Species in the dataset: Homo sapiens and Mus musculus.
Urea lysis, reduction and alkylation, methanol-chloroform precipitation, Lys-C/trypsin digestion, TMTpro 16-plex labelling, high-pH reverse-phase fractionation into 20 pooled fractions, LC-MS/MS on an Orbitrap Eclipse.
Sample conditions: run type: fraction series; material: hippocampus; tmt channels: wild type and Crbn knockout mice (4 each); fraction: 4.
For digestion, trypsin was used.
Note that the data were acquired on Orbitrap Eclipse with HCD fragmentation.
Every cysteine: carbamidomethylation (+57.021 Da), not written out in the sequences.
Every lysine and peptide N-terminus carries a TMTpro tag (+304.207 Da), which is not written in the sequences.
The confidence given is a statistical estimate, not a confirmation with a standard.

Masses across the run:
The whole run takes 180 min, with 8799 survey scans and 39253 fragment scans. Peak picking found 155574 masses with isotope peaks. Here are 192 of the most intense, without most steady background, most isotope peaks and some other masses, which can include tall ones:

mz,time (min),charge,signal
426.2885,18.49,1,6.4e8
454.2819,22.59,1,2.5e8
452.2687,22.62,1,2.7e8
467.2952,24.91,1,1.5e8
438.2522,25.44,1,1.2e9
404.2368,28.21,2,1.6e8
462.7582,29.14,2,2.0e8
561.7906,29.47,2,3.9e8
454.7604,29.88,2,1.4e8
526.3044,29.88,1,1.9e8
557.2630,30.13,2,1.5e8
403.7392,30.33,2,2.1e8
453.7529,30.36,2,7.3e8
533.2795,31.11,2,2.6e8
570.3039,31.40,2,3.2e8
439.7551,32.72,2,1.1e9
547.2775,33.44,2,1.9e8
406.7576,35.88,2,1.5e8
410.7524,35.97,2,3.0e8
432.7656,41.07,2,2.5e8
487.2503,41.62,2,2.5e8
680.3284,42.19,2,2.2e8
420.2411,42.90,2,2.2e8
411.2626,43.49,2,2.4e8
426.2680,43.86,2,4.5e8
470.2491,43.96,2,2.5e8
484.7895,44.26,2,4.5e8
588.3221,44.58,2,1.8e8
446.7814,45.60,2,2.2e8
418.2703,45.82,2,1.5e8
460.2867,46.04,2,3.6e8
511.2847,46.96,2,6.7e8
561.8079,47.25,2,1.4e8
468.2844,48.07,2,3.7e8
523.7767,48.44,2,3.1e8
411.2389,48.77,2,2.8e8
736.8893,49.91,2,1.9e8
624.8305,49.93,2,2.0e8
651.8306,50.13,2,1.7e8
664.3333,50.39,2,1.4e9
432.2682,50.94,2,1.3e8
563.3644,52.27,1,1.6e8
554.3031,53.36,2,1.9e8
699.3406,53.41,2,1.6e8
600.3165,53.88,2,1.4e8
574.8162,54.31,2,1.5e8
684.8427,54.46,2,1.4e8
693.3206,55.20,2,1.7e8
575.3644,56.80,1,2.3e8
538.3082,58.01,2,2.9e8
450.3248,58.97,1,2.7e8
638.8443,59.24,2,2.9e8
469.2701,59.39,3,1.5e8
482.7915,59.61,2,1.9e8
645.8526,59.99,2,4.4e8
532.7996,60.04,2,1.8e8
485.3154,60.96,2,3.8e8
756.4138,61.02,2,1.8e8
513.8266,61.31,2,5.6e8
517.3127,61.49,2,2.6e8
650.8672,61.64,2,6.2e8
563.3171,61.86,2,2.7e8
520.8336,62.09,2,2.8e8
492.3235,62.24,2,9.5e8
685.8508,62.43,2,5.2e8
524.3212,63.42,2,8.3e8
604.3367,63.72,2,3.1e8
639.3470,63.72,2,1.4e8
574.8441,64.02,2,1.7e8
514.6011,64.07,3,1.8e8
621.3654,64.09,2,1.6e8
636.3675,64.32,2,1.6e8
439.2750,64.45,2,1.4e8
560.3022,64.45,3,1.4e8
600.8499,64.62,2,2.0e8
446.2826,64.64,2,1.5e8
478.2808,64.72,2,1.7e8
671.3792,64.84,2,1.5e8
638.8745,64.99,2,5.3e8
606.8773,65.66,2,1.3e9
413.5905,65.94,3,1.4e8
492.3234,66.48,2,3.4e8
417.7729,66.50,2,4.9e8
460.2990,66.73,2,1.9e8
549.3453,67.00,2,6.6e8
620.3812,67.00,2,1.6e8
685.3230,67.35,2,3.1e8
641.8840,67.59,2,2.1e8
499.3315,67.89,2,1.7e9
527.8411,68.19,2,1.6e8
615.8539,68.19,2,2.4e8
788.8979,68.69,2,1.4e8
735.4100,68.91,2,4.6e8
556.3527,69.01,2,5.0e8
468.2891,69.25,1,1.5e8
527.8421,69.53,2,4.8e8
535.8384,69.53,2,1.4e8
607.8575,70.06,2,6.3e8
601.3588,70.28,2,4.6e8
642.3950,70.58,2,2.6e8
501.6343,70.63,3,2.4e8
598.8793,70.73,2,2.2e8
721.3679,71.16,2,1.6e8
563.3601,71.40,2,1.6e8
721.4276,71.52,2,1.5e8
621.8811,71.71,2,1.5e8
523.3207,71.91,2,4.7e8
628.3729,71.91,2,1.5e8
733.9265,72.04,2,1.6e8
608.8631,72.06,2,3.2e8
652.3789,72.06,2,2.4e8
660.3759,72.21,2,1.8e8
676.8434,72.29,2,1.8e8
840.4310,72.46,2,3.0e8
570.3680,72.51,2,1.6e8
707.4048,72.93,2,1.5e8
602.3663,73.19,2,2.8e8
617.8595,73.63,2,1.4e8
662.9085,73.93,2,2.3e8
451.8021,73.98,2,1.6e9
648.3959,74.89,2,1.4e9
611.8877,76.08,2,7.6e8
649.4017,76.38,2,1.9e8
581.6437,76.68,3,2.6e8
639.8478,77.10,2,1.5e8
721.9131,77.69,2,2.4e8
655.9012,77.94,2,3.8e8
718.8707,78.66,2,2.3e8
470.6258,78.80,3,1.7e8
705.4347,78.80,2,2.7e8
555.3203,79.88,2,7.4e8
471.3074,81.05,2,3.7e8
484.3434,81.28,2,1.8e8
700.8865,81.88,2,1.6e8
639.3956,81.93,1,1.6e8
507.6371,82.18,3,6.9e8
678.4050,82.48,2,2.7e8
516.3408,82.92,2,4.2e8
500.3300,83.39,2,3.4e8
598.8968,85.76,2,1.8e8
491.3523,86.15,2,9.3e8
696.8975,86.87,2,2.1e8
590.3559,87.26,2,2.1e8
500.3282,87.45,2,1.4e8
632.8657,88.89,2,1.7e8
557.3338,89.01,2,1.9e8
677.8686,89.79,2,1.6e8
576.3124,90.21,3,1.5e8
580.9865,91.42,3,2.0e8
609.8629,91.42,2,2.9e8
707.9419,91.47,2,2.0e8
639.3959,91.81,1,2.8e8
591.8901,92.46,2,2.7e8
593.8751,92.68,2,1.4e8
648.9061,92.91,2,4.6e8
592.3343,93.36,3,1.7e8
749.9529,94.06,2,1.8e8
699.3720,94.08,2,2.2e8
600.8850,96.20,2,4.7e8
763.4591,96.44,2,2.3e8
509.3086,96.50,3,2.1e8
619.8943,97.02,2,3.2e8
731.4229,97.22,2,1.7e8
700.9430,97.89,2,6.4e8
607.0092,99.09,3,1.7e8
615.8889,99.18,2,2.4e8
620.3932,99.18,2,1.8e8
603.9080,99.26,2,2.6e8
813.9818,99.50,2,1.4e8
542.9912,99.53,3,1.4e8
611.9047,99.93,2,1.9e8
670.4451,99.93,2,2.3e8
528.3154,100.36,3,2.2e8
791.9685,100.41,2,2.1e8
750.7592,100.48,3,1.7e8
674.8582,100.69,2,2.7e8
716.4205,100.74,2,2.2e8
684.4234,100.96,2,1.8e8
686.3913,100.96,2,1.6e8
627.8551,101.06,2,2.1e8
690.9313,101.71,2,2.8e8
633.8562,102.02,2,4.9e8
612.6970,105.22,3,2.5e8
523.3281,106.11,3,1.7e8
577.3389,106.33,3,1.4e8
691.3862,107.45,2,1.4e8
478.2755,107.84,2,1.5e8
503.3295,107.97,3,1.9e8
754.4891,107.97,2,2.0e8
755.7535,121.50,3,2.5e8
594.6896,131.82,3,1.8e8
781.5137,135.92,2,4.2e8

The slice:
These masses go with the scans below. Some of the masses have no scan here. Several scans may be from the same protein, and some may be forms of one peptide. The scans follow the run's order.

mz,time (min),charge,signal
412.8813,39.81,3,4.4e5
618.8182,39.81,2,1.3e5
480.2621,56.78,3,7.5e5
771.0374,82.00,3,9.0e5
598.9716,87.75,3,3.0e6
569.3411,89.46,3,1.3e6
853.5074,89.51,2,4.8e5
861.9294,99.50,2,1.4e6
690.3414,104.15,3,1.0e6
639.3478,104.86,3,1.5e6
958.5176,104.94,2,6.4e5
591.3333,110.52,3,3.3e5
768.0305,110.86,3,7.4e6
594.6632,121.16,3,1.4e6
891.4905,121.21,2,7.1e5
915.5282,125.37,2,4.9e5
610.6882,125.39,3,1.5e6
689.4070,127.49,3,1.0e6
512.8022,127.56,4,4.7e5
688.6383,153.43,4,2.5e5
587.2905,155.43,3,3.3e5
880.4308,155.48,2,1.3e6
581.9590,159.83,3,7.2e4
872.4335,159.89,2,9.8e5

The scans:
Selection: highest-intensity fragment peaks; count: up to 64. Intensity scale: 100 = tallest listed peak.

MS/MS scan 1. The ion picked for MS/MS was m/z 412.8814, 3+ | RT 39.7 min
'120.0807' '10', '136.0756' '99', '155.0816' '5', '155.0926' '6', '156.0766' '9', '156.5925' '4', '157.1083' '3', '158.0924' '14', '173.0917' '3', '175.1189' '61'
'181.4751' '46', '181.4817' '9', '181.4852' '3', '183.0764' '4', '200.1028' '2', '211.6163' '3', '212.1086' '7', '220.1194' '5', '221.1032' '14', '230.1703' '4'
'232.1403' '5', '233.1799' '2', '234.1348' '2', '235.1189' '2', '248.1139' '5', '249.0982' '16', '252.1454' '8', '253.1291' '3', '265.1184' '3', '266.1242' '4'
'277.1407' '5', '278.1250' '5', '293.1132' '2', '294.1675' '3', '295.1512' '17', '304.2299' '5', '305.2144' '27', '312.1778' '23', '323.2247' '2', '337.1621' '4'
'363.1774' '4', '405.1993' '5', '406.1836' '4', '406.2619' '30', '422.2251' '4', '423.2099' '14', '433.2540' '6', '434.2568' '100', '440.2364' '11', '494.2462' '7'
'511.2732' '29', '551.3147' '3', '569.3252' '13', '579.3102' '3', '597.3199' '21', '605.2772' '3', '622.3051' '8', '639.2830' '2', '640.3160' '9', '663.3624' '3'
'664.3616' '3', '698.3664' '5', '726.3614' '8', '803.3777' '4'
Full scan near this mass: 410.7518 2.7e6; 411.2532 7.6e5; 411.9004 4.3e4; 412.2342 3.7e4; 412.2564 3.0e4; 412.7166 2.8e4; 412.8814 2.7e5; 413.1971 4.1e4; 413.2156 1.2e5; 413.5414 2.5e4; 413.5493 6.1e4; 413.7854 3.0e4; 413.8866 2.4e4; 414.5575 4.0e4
ID: EYEAQHR
Posterior probability: 99%
Fragment ions:
- immonium Y, 136.0756
- y2++, 156.5925
- y1-H2O, 157.1083
- y1-NH3, 158.0924
- y1, 175.1189
- internal-AQ, 200.1028
- y3-NH3++, 212.1086
- internal-YE-CO, 265.1184
- internal-QH, 266.1242
- internal-YE, 293.1132
- y2-H2O, 294.1675
- y2-NH3, 295.1512
- intact tag, 305.2144
- y2, 312.1778
- internal-AQH, 337.1621
- a1, 406.2619
- y3-H2O, 422.2251
- y3-NH3, 423.2099
- b1, 434.2568
- y3, 440.2364
- y4-NH3, 494.2462
- y4, 511.2732
- a2, 569.3252
- b2-H2O, 579.3102
- b2, 597.3199
- y5-H2O, 622.3051
- y5, 640.3160
- a3, 698.3664
- b3, 726.3614
- y6, 803.3777

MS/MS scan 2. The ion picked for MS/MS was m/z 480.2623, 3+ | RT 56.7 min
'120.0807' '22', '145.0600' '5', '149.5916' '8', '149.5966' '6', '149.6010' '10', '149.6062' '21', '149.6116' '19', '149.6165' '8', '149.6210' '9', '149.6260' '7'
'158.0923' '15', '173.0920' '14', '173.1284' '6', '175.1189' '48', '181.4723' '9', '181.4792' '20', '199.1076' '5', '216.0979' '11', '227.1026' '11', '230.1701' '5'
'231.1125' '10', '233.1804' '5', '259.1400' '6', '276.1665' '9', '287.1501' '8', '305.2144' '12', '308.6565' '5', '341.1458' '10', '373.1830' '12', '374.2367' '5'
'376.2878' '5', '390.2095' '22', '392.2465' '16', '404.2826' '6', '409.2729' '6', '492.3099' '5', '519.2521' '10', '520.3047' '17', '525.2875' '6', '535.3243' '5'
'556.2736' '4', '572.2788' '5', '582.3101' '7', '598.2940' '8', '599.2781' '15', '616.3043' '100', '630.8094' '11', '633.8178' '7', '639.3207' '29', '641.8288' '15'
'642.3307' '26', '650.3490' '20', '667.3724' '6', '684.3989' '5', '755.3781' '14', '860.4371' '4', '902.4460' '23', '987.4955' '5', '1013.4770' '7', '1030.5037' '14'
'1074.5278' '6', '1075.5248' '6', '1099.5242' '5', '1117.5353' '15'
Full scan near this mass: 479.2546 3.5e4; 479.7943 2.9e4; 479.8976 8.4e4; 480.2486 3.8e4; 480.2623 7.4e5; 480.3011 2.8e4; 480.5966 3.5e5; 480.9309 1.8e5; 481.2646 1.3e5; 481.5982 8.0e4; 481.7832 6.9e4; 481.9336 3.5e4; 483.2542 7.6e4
ID: SQFRPENTR
Posterior probability: 99%
Fragment ions:
- immonium F, 120.0807
- y1-NH3, 158.0923
- y1, 175.1189
- internal-PE-CO, 199.1076
- internal-NT, 216.0979
- internal-PE, 227.1026
- y2-NH3, 259.1400
- y2, 276.1665
- intact tag, 305.2144
- y5++, 308.6565
- internal-PEN, 341.1458
- y3-NH3, 373.1830
- y3, 390.2095
- b1, 392.2465
- a2, 492.3099
- y4, 519.2521
- b2, 520.3047
- b6++, 525.2875
- b7++, 582.3101
- y5-H2O, 598.2940
- y5-NH3, 599.2781
- y5, 616.3043
- b3-NH3, 650.3490
- b3, 667.3724
- y6-NH3, 755.3781
- y7-NH3, 902.4460
- y8-NH3, 1030.5037

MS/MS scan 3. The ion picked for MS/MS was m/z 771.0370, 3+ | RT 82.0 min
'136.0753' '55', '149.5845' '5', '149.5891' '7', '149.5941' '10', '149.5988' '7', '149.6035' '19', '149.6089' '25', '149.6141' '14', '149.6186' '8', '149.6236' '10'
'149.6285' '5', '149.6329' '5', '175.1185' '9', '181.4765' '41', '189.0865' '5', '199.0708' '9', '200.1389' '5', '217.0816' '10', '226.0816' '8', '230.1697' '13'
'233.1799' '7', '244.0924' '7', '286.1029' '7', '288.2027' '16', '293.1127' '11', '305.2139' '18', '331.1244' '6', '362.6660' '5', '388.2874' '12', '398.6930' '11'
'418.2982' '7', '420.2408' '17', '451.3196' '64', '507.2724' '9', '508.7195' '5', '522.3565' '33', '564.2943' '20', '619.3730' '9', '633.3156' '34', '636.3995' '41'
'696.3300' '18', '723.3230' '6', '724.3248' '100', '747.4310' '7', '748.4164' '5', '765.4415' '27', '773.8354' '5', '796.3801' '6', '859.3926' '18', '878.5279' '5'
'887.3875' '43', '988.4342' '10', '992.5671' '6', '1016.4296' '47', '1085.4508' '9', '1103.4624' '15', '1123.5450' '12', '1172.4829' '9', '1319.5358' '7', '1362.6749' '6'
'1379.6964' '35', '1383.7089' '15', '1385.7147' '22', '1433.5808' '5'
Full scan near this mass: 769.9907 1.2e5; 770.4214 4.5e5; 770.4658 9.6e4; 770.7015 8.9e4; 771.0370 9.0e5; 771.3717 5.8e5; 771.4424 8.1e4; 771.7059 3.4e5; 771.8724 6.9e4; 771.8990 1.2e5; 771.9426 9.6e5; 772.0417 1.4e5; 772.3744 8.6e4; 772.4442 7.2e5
ID: DSGCYESSENLENAK
Posterior probability: 99%
Fragment ions:
- immonium Y, 136.0753
- internal-ES-CO, 189.0865
- internal-ES-H2O, 199.0708
- internal-ES, 217.0816
- internal-EN-H2O, 226.0816
- internal-EN, 244.0924
- internal-YE, 293.1127
- intact tag, 305.2139
- internal-SEN, 331.1244
- b1, 420.2408
- y1, 451.3196
- b2, 507.2724
- y2, 522.3565
- b3, 564.2943
- y3-NH3, 619.3730
- y3, 636.3995
- a4, 696.3300
- b4, 724.3248
- y4-H2O, 747.4310
- y4-NH3, 748.4164
- y4, 765.4415
- a5, 859.3926
- y5, 878.5279
- b5, 887.3875
- a6, 988.4342
- y6, 992.5671
- b6, 1016.4296
- b7-H2O, 1085.4508
- b7, 1103.4624
- b8-H2O, 1172.4829
- b9, 1319.5358
- b10, 1433.5808

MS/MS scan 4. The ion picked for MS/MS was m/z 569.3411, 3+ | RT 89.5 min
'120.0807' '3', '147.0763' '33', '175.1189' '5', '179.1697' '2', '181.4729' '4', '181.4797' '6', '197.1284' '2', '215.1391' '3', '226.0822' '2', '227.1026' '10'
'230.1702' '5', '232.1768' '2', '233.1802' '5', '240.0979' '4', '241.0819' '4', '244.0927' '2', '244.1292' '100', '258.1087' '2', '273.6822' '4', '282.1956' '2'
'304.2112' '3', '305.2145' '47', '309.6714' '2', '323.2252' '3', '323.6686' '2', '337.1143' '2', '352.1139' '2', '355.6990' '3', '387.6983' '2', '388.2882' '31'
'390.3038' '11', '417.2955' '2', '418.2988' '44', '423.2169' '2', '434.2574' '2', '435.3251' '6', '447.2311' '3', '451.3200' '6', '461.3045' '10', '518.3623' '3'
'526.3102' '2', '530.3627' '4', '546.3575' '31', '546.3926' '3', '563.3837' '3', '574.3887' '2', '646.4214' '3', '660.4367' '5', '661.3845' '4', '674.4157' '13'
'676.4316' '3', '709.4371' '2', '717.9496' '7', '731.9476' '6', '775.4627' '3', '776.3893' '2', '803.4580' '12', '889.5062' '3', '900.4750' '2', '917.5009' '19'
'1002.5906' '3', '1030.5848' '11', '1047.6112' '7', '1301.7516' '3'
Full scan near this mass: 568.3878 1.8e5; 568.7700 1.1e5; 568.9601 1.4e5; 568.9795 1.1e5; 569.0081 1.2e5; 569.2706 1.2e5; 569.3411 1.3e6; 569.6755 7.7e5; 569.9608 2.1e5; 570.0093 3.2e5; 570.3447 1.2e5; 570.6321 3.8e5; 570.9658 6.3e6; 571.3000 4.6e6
ID: LQQENLKPQ
Posterior probability: 99%
Fragment ions:
- y1, 147.0763
- internal-EN-H2O, 226.0822
- y2-NH3, 227.1026
- internal-QE-H2O, 240.0979
- internal-EN, 244.0927
- y2, 244.1292
- internal-QE, 258.1087
- intact tag, 305.2145
- a1, 390.3038
- b1, 418.2988
- a2, 518.3623
- internal-KP, 530.3627
- b2, 546.3575
- internal-LK, 546.3926
- a3, 646.4214
- internal-NLK, 660.4367
- b3, 674.4157
- y3, 676.4316
- b7++, 731.9476
- a4, 775.4627
- b4, 803.4580
- a5, 889.5062
- b5-NH3, 900.4750
- b5, 917.5009
- a6, 1002.5906
- b6, 1030.5848

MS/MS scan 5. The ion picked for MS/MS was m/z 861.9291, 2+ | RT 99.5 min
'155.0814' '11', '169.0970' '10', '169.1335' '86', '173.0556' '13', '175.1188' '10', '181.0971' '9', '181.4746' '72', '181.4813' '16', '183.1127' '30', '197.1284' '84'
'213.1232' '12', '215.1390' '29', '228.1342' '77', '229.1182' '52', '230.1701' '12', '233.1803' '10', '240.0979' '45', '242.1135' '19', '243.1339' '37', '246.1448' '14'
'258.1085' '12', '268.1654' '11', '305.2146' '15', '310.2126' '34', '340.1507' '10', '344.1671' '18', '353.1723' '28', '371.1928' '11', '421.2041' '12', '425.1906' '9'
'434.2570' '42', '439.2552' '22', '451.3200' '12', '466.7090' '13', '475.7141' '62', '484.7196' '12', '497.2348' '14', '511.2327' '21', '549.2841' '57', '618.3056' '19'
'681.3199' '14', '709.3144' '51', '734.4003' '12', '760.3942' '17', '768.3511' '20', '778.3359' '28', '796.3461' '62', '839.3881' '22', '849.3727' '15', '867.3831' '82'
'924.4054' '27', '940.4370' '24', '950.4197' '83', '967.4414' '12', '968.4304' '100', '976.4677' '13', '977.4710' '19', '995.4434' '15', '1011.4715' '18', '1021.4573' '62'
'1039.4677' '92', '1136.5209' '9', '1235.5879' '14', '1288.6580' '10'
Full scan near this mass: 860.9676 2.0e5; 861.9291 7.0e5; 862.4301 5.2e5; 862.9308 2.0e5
ID: EDCSATAPVLEQV
Posterior probability: 99%
Fragment ions:
- internal-AP, 169.0970
- internal-PV-CO, 169.1335
- internal-PV, 197.1284
- internal-LE-CO, 215.1390
- y2-H2O, 228.1342
- y2-NH3, 229.1182
- internal-EQ-H2O, 240.0979
- internal-LE, 243.1339
- y2, 246.1448
- internal-EQ, 258.1085
- internal-APV, 268.1654
- intact tag, 305.2146
- internal-PVL, 310.2126
- internal-LEQ, 371.1928
- b1, 434.2570
- internal-PVLE, 439.2552
- b2, 549.2841
- a3, 681.3199
- b3, 709.3144
- a4, 768.3511
- b4-H2O, 778.3359
- b4, 796.3461
- a5, 839.3881
- b5-H2O, 849.3727
- b5, 867.3831
- a6, 940.4370
- b6-H2O, 950.4197
- b6, 968.4304
- a7, 1011.4715
- b7-H2O, 1021.4573
- b7, 1039.4677
- b8, 1136.5209
- b9, 1235.5879

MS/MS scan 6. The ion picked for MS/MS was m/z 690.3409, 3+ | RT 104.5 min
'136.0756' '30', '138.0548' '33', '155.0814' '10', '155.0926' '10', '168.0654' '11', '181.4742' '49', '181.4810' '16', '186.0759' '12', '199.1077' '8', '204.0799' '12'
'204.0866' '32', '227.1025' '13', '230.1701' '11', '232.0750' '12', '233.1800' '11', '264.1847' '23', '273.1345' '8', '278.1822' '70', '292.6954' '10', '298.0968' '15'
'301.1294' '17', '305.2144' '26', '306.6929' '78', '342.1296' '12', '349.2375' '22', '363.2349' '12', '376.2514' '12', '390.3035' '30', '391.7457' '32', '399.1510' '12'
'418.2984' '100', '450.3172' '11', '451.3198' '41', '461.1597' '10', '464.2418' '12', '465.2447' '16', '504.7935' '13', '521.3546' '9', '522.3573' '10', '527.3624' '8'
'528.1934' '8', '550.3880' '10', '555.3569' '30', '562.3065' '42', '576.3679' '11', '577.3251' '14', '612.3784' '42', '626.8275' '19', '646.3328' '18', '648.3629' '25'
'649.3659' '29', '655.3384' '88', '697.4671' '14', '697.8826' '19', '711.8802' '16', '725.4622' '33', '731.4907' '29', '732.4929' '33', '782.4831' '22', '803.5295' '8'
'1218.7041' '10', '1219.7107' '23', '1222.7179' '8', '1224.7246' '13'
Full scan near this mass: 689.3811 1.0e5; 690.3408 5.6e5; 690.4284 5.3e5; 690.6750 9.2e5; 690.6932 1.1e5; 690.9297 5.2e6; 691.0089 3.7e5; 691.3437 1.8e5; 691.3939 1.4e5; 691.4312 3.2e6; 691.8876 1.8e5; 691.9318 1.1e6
ID: LHGLGPEDEGIYHCAP
Posterior probability: 99%
Fragment ions:
- immonium Y, 136.0756
- internal-GP, 155.0814
- internal-PE-CO, 199.1077
- internal-CA-CO, 204.0799
- internal-PE, 227.1025
- internal-CA, 232.0750
- internal-YH-CO, 273.1345
- b2++, 278.1822
- internal-HC, 298.0968
- internal-YH, 301.1294
- intact tag, 305.2144
- b3++, 306.6929
- internal-PED, 342.1296
- b4++, 363.2349
- a1, 390.3035
- b5++, 391.7457
- internal-GPED, 399.1510
- b1, 418.2984
- internal-YHC, 461.1597
- b7++, 504.7935
- a2, 527.3624
- internal-PEDEG, 528.1934
- b2, 555.3569
- b8++, 562.3065
- b3, 612.3784
- b9++, 626.8275
- b10-H2O++, 646.3328
- b10++, 655.3384
- a4, 697.4671
- b11++, 711.8802
- b4, 725.4622
- b5, 782.4831

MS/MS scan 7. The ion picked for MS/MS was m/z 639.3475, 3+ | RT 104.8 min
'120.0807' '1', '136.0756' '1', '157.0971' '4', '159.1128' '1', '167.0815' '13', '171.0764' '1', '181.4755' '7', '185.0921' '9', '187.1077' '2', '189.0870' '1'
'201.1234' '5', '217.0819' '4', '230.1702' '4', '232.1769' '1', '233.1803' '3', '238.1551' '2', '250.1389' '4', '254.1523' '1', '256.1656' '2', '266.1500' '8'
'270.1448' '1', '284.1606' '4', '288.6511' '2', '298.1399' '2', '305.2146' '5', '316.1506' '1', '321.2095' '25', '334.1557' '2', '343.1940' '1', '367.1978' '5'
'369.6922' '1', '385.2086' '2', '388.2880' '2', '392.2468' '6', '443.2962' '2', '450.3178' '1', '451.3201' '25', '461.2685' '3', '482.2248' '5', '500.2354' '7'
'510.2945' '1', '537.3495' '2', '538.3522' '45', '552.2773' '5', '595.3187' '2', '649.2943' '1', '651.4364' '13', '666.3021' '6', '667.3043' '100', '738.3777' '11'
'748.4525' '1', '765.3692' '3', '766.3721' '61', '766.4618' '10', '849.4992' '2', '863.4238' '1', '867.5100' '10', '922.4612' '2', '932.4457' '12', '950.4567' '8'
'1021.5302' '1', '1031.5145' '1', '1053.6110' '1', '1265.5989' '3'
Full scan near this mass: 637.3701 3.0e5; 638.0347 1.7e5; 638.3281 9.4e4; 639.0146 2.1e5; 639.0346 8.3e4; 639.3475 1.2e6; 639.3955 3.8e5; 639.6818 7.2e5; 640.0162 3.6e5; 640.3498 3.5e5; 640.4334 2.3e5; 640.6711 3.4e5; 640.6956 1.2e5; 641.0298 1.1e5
ID: SCDVPSVTDLSK
Posterior probability: 99%
Fragment ions:
- internal-PS-CO, 157.0971
- internal-SV-CO, 159.1128
- internal-PS-H2O, 167.0815
- internal-PS, 185.0921
- internal-SV, 187.1077
- internal-TD-CO, 189.0870
- internal-VT, 201.1234
- internal-TD, 217.0819
- internal-VPS-H2O, 266.1500
- internal-VPS, 284.1606
- internal-VTD-H2O, 298.1399
- intact tag, 305.2146
- internal-VTD, 316.1506
- internal-PSVT, 385.2086
- b1, 392.2468
- y1, 451.3201
- internal-PSVTD, 500.2354
- y2, 538.3522
- b2, 552.2773
- b3-H2O, 649.2943
- y3, 651.4364
- b3, 667.3043
- a4, 738.3777
- y4-H2O, 748.4525
- b4, 766.3721
- y4, 766.4618
- y5-H2O, 849.4992
- b5, 863.4238
- y5, 867.5100
- a6, 922.4612
- b6-H2O, 932.4457
- b6, 950.4567
- b7-H2O, 1031.5145
- y7, 1053.6110
- b9, 1265.5989

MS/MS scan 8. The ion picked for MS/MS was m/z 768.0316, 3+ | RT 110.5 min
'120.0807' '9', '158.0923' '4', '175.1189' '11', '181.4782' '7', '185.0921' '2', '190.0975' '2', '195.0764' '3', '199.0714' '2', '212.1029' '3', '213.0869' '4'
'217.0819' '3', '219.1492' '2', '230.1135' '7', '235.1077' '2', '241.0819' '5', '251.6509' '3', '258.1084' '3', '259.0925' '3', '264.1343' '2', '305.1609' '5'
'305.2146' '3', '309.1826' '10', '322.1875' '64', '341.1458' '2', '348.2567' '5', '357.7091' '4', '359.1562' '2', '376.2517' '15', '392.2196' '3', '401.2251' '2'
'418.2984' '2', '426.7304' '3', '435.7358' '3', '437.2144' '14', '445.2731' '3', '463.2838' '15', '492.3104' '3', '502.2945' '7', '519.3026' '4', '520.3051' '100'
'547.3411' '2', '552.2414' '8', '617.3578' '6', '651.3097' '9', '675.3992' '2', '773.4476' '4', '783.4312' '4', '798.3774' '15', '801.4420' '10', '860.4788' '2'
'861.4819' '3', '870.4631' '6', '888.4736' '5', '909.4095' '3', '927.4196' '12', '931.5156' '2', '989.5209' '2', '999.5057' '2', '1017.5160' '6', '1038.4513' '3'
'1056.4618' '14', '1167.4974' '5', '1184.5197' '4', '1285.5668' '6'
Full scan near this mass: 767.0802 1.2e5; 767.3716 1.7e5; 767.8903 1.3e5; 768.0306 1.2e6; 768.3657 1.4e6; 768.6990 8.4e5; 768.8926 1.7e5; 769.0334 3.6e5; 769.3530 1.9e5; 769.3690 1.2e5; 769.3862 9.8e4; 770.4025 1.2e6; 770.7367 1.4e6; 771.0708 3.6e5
ID: ASGPPSSETQEEFVDDFR
Posterior probability: 99%
Fragment ions:
- immonium F, 120.0807
- y1-NH3, 158.0923
- y1, 175.1189
- internal-PS, 185.0921
- internal-SE-H2O, 199.0714
- internal-TQ-H2O, 212.1029
- internal-SE, 217.0819
- internal-TQ, 230.1135
- internal-EE-H2O, 241.0819
- internal-QE, 258.1084
- internal-EE, 259.0925
- y2-NH3, 305.1609
- intact tag, 305.2146
- y2, 322.1875
- internal-ETQ-H2O, 341.1458
- a1, 348.2567
- internal-ETQ, 359.1562
- b1, 376.2517
- y3, 437.2144
- b2-H2O, 445.2731
- b2, 463.2838
- a3, 492.3104
- b3-H2O, 502.2945
- b3, 520.3051
- y4, 552.2414
- b4, 617.3578
- y5, 651.3097
- a6, 773.4476
- b6-H2O, 783.4312
- y6, 798.3774
- b6, 801.4420
- a7, 860.4788
- a7 13C, 861.4819
- b7-H2O, 870.4631
- b7, 888.4736
- y7-H2O, 909.4095
- y7, 927.4196
- a8, 989.5209
- b8-H2O, 999.5057
- b8, 1017.5160
- y8-H2O, 1038.4513
- y8, 1056.4618
- y9-NH3, 1167.4974
- y9, 1184.5197
- y10, 1285.5668

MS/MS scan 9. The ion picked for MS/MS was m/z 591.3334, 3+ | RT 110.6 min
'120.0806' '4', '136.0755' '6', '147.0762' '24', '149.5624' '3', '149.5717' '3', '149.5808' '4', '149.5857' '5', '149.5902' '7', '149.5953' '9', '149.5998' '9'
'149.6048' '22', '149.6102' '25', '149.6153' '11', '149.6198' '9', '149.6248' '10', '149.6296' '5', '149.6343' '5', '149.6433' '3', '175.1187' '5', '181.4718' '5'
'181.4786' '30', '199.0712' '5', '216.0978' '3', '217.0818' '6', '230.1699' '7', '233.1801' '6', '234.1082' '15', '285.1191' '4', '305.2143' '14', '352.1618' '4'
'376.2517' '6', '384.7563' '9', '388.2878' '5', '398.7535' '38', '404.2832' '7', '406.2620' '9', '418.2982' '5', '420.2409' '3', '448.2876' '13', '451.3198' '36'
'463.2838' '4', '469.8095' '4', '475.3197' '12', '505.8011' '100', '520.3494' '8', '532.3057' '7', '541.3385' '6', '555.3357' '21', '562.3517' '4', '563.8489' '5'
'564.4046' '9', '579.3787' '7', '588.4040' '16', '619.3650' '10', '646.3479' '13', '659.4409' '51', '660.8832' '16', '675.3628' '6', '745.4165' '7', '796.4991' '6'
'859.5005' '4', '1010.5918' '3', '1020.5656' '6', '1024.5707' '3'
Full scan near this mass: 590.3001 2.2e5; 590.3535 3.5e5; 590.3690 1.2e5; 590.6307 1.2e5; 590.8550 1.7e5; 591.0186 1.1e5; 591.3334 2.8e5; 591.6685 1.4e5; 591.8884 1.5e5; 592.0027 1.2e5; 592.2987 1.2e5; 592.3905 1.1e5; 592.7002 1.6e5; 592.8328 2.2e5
ID: AVLAHVDVQTLSSQ
Posterior probability: 99%
Fragment ions:
- y1, 147.0762
- y2-H2O, 216.0978
- y2-NH3, 217.0818
- y2, 234.1082
- intact tag, 305.2143
- internal-HVD, 352.1618
- b1, 376.2517
- b5++, 398.7535
- b6++, 448.2876
- b2, 475.3197
- b7++, 505.8011
- b8++, 555.3357
- b3, 588.4040
- b9++, 619.3650
- b4, 659.4409
- b10-H2O++, 660.8832
- b5, 796.4991
- b7, 1010.5918

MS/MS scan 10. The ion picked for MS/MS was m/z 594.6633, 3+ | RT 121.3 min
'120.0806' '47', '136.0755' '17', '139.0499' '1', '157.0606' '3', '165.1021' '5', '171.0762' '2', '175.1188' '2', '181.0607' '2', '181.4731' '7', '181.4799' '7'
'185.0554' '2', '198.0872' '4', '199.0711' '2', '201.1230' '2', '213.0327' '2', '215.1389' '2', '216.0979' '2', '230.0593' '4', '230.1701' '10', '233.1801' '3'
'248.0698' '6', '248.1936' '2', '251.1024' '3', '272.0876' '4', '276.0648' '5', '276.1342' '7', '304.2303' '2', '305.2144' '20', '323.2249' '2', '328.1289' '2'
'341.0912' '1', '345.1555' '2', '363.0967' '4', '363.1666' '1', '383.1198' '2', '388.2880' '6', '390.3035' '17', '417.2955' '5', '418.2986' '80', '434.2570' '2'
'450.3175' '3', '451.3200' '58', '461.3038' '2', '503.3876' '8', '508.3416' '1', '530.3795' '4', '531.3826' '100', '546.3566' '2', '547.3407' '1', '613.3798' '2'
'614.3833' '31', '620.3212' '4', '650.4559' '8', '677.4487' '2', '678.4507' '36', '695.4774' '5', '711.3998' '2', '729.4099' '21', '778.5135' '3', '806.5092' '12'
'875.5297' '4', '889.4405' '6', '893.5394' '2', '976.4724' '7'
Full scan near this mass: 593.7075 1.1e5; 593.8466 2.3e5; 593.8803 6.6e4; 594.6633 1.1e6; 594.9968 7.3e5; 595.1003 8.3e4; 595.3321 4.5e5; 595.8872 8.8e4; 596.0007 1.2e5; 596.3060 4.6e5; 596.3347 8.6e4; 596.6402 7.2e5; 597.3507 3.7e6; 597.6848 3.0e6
ID: LIFQSCDYK
Posterior probability: 99%
Fragment ions:
- immonium F, 120.0806
- immonium Y, 136.0755
- internal-QS-H2O, 198.0872
- internal-QS, 216.0979
- internal-SC-H2O, 230.0593
- internal-SC, 248.0698
- internal-CD, 276.0648
- internal-FQ, 276.1342
- intact tag, 305.2144
- internal-FQS-H2O, 345.1555
- internal-SCD, 363.0967
- internal-FQS, 363.1666
- a1, 390.3035
- b1, 418.2986
- y1, 451.3200
- a2, 503.3876
- b2, 531.3826
- y2, 614.3833
- a3, 650.4559
- b3, 678.4507
- y3-H2O, 711.3998
- y3, 729.4099
- a4, 778.5135
- b4, 806.5092
- b5-H2O, 875.5297
- y4, 889.4405
- b5, 893.5394
- y5, 976.4724

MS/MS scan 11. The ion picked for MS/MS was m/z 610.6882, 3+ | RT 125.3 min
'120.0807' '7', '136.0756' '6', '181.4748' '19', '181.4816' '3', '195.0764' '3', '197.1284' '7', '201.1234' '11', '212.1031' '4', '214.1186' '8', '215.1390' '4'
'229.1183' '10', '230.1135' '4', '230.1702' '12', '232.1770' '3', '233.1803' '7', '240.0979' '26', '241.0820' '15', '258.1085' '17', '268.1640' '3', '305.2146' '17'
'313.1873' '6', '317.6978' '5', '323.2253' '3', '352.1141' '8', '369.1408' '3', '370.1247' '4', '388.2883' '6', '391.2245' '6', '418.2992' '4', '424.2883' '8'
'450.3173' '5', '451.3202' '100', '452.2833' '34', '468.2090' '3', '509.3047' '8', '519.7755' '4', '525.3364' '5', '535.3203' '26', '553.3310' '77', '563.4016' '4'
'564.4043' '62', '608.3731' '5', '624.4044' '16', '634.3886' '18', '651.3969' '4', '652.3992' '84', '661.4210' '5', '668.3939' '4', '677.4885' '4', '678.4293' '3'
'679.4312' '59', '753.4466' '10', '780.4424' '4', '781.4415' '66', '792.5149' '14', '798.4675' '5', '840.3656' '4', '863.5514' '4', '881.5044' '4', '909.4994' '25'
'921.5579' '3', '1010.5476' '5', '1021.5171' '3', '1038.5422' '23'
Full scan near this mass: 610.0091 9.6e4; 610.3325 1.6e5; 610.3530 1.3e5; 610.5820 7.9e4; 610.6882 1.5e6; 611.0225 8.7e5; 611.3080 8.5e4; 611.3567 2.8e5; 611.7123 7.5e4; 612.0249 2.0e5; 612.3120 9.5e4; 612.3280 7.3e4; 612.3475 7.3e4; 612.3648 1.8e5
ID: FTVEQEIDLK
Posterior probability: 99%
Fragment ions:
- immonium F, 120.0807
- internal-TV, 201.1234
- internal-VE, 229.1183
- internal-EQ-CO, 230.1135
- internal-EQ-H2O, 240.0979
- internal-EQ, 258.1085
- intact tag, 305.2146
- a1, 424.2883
- y1, 451.3202
- b1, 452.2833
- a2, 525.3364
- b2-H2O, 535.3203
- b2, 553.3310
- y2, 564.4043
- a3, 624.4044
- b3-H2O, 634.3886
- b3, 652.3992
- y3-H2O, 661.4210
- y3, 679.4312
- a4, 753.4466
- b4, 781.4415
- y4, 792.5149
- a5, 881.5044
- b5, 909.4994
- y5, 921.5579
- a6, 1010.5476
- b6-NH3, 1021.5171
- b6, 1038.5422

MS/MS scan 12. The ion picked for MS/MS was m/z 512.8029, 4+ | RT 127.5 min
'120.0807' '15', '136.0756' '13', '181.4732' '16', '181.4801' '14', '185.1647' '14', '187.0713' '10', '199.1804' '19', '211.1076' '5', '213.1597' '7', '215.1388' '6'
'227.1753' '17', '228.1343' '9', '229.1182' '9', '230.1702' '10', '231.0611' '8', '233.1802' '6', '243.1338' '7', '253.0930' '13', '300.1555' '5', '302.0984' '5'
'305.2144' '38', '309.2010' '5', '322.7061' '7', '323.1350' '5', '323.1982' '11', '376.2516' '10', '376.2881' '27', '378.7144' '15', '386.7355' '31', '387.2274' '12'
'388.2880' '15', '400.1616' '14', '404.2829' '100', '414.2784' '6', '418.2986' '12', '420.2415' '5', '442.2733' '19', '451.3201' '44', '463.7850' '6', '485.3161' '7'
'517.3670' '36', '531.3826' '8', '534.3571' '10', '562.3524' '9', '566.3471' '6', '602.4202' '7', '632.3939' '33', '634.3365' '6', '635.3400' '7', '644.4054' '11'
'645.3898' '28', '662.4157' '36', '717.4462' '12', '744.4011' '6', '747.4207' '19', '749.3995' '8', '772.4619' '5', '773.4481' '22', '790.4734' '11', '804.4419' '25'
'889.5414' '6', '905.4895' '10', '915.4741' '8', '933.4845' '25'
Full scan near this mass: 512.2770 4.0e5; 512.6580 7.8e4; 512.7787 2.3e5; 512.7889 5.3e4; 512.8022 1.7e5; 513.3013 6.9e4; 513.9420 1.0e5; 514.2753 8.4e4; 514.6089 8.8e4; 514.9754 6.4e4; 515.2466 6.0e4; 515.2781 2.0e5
ID: VLDDGELLVQQT[-18.0106]K
Posterior probability: 90%
Fragment ions:
- internal-LV-CO, 185.1647
- internal-GE, 187.0713
- internal-LL-CO, 199.1804
- internal-LV, 213.1597
- internal-EL-CO, 215.1388
- internal-LL, 227.1753
- internal-VQ, 228.1343
- internal-LD, 229.1182
- internal-DD, 231.0611
- internal-EL, 243.1338
- internal-GEL, 300.1555
- internal-DGE, 302.0984
- intact tag, 305.2144
- y3-H2O++, 322.7061
- y3-NH3++, 323.1982
- a1, 376.2881
- y4-H2O++, 386.7355
- y4-NH3++, 387.2274
- b1, 404.2829
- y1, 451.3201
- b2, 517.3670
- y2, 534.3571
- b3, 632.3939
- y3-H2O, 644.4054
- y3-NH3, 645.3898
- y3, 662.4157
- b4, 747.4207
- y4-H2O, 772.4619
- y4-NH3, 773.4481
- y4, 790.4734
- b5, 804.4419
- y5, 889.5414
- a6, 905.4895
- b6-H2O, 915.4741
- b6, 933.4845

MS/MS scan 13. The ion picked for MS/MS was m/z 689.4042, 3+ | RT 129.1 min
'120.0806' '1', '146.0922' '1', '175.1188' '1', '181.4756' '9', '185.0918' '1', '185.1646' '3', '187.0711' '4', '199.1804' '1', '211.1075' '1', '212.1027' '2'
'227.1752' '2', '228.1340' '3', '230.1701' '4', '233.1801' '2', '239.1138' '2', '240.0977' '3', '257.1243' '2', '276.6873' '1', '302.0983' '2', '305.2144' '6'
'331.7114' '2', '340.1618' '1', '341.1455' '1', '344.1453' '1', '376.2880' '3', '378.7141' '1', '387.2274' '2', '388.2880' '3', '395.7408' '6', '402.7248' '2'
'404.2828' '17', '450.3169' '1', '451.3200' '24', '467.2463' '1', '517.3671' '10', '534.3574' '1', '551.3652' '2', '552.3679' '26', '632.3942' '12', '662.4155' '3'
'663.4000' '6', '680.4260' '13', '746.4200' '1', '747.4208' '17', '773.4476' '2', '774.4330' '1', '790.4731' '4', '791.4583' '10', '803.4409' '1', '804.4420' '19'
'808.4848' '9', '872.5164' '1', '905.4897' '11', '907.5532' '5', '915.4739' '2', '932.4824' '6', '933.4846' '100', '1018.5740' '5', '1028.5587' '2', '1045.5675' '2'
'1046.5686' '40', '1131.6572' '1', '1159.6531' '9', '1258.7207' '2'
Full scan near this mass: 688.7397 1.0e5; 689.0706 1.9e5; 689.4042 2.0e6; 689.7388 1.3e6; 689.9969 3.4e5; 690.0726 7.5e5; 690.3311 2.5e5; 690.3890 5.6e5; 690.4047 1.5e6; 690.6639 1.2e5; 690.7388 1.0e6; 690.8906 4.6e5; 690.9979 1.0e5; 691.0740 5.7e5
Relative to scan 12, the neutral mass is about 18.01 Da heavier. The peaks in common include scan 12's b1, b2, b3, b4, b5, b6 and y1. Moved by the same mass: scan 12's y2 to 552.3679, y3 to 680.4260, y4 to 808.4848, y5 to 907.5532.
ID: VLDDGELLVQQTK
Posterior probability: 99%
Fragment ions:
- internal-GE, 187.0711
- internal-LL-CO, 199.1804
- internal-LL, 227.1752
- internal-VQ, 228.1340
- internal-QQ, 257.1243
- y2++, 276.6873
- internal-DGE, 302.0983
- intact tag, 305.2144
- y3-H2O++, 331.7114
- internal-LDD, 344.1453
- a1, 376.2880
- y4-H2O++, 395.7408
- b1, 404.2828
- y1, 451.3200
- b2, 517.3671
- y2-H2O, 534.3574
- y2, 552.3679
- b3, 632.3942
- y3-H2O, 662.4155
- y3-NH3, 663.4000
- y3, 680.4260
- b4, 747.4208
- y4-H2O, 790.4731
- y4-NH3, 791.4583
- b5, 804.4420
- y4, 808.4848
- a6, 905.4897
- y5, 907.5532
- b6-H2O, 915.4739
- b6, 933.4846
- a7, 1018.5740
- b7-H2O, 1028.5587
- b7, 1046.5686
- a8, 1131.6572
- b8, 1159.6531
- b9, 1258.7207

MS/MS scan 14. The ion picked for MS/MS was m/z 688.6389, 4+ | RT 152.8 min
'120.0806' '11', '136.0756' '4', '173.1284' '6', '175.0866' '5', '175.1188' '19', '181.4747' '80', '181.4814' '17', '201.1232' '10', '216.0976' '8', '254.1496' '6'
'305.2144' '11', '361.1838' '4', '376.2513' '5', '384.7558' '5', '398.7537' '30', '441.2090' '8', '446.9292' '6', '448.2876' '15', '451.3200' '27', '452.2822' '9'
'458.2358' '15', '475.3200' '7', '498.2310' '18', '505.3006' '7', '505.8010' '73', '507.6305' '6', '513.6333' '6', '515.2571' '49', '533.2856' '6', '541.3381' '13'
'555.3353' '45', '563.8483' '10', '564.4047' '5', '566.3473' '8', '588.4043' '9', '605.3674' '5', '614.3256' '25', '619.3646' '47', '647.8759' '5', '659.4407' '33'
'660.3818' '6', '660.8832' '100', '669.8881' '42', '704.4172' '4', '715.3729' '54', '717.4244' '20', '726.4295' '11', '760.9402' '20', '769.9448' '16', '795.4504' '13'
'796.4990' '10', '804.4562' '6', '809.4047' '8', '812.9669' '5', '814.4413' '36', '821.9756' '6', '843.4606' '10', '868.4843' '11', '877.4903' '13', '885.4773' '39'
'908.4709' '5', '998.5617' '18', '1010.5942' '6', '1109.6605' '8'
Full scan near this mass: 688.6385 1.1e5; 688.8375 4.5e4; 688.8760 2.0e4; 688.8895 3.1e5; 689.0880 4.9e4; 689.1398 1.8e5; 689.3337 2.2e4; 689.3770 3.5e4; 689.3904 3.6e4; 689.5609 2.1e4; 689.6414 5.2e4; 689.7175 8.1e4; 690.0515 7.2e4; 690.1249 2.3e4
Compared with scan 9, this peptide measures about 979.55 Da heavier. The peaks in common include scan 9's b4, b5, b5++, b6++, b7, b7++, b8++ and b9++.
ID: AVLAHVDVQTLSSQLAVTVGPGER
Posterior probability: 99%
Fragment ions:
- internal-LS-CO, 173.1284
- y1, 175.1188
- internal-LS, 201.1232
- internal-SQ, 216.0976
- internal-VGP, 254.1496
- intact tag, 305.2144
- y3, 361.1838
- b1, 376.2513
- b5++, 398.7537
- y4-NH3, 441.2090
- b6++, 448.2876
- y4, 458.2358
- b2, 475.3200
- y5-NH3, 498.2310
- b7++, 505.8010
- y5, 515.2571
- b8++, 555.3353
- b3, 588.4043
- y6, 614.3256
- b9++, 619.3646
- b4, 659.4407
- b10-H2O++, 660.8832
- b10++, 669.8881
- y7, 715.3729
- b11-H2O++, 717.4244
- b11++, 726.4295
- b12-H2O++, 760.9402
- b12++, 769.9448
- b5, 796.4990
- b13-H2O++, 804.4562
- y8, 814.4413
- b14-H2O++, 868.4843
- b14++, 877.4903
- y9, 885.4773
- y10, 998.5617
- b7, 1010.5942
- b8, 1109.6605

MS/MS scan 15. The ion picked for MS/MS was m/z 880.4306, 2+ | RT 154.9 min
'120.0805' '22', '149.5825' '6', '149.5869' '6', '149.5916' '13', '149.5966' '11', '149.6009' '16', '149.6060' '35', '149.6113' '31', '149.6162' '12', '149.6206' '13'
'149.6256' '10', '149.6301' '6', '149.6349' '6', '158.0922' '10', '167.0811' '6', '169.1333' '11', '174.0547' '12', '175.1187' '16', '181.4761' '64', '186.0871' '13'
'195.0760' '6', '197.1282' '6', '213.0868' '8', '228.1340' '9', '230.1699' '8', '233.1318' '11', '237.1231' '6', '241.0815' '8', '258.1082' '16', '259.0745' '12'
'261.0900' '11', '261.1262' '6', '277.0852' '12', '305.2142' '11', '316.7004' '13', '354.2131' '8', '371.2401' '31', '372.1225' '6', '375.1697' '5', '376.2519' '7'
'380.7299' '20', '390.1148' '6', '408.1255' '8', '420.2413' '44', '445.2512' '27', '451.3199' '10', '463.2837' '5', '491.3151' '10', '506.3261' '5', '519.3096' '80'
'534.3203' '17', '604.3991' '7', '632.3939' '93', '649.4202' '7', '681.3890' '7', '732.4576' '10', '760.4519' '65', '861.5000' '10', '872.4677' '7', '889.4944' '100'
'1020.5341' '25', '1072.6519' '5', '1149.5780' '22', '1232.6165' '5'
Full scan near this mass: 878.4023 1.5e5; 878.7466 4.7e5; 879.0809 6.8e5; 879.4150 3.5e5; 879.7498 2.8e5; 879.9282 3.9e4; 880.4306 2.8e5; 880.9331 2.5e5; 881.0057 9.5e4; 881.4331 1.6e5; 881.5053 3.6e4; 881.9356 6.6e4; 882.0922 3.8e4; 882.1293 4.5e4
ID: DVLQEMEM[+15.9949]LNAF
Posterior probability: 99%
Fragment ions:
- immonium F, 120.0805
- internal-NA-CO, 158.0922
- internal-NA, 186.0871
- internal-LN, 228.1340
- internal-M[+15.9949]L-CO, 233.1318
- y2, 237.1231
- internal-QE, 258.1082
- internal-EM[+15.9949]-H2O, 259.0745
- internal-EM, 261.0900
- internal-M[+15.9949]L, 261.1262
- internal-EM[+15.9949], 277.0852
- intact tag, 305.2142
- internal-M[+15.9949]LN, 375.1697
- internal-MEM[+15.9949]-H2O, 390.1148
- internal-MEM[+15.9949], 408.1255
- b1, 420.2413
- a2, 491.3151
- b2, 519.3096
- a3, 604.3991
- b3, 632.3939
- a4, 732.4576
- b4, 760.4519
- a5, 861.5000
- b5-NH3, 872.4677
- b5, 889.4944
- b6, 1020.5341
- b7, 1149.5780
- b8-CH4SO, 1232.6165

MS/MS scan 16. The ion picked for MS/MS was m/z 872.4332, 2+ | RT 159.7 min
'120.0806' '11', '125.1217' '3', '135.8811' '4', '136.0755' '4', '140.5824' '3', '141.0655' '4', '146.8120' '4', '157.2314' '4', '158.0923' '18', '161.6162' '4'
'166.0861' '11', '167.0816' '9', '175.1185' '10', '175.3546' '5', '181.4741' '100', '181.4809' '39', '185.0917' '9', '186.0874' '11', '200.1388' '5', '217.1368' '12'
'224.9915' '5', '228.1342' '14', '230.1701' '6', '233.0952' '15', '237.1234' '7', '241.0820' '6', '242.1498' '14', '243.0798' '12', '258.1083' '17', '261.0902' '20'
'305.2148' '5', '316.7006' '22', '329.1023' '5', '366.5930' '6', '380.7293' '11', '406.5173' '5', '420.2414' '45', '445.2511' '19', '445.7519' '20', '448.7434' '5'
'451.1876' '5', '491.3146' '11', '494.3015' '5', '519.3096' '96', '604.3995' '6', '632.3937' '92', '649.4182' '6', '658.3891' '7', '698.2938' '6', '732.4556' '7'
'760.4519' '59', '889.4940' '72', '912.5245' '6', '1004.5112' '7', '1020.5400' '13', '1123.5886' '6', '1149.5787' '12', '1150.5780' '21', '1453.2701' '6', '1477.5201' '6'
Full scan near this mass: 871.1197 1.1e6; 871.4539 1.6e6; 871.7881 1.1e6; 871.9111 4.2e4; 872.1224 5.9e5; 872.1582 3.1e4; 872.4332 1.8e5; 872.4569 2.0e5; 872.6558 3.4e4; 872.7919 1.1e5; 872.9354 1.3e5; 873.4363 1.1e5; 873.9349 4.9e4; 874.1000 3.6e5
Relative to scan 15, this peptide measures about 15.99 Da lighter. Recurring here: that scan's b1, b2, b3, b4, b5, b6, b7 and y2.
ID: DVLQEMEMLNAF
Posterior probability: 99%
Fragment ions:
- immonium F, 120.0806
- internal-NA-CO, 158.0923
- y1, 166.0861
- internal-NA, 186.0874
- internal-LN-CO, 200.1388
- internal-LN, 228.1342
- internal-EM-CO, 233.0952
- y2, 237.1234
- internal-LQ, 242.1498
- internal-EM-H2O, 243.0798
- internal-QE, 258.1083
- internal-EM, 261.0902
- intact tag, 305.2148
- b1, 420.2414
- a2, 491.3146
- b2, 519.3096
- a3, 604.3995
- b3, 632.3937
- a4, 732.4556
- b4, 760.4519
- b5, 889.4940
- b6, 1020.5400
- b7, 1149.5787

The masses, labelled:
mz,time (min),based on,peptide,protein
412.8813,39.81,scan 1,EYEAQHR,Sash1
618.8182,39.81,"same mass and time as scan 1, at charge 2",EYEAQHR,Sash1
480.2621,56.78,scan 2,SQFRPENTR,Serpini1
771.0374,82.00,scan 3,DSGCYESSENLENAK,Sash1
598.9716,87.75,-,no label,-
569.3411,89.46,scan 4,LQQENLKPQ,Fbll1
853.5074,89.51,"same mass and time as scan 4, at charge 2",LQQENLKPQ,Fbll1
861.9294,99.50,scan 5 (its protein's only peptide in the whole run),EDCSATAPVLEQV,Phf20l1 (rests on one peptide)
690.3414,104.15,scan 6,LHGLGPEDEGIYHCAP,Igsf8
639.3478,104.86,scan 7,SCDVPSVTDLSK,Sash1
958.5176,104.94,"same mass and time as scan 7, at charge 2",SCDVPSVTDLSK,Sash1
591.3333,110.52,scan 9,AVLAHVDVQTLSSQ,Igsf8
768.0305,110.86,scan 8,ASGPPSSETQEEFVDDFR,Clip1
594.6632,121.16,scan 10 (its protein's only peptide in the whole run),LIFQSCDYK,Anks1b (rests on one peptide)
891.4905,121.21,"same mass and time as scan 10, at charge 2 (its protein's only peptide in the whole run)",LIFQSCDYK,Anks1b (rests on one peptide)
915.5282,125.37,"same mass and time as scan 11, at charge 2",FTVEQEIDLK,Serpini1
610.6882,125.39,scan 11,FTVEQEIDLK,Serpini1
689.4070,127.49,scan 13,VLDDGELLVQQTK,Nsf
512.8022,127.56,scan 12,VLDDGELLVQQT[-18.0106]K,Nsf
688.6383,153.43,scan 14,AVLAHVDVQTLSSQLAVTVGPGER,Igsf8
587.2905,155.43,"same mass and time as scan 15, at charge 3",DVLQEMEM[+15.9949]LNAF,Nsf
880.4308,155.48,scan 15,DVLQEMEM[+15.9949]LNAF,Nsf
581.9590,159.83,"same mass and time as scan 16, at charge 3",DVLQEMEMLNAF,Nsf
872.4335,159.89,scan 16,DVLQEMEMLNAF,Nsf

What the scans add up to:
- Scans 1, 3 and 7: 3 peptides of SAM and SH3 domain-containing protein 1 (Sash1, P59808). These scans cover residues 205-211, 717-731 and 790-801 of its 1230 residues.
- Scans 2 and 11: 2 peptides of Neuroserpin (Serpini1, O35684). These scans cover residues 192-200 and 295-304 of its 410 residues.
- Scans 6, 9 and 14: 3 peptides of Immunoglobulin superfamily member 8 (Igsf8, Q8R366). These scans cover residues 289-312 and 529-544 of its 611 residues.
- Scans 12, 13, 15 and 16: 2 peptides of Vesicle-fusing ATPase (Nsf, P46460). These scans cover residues 517-529 and 650-661 of its 744 residues.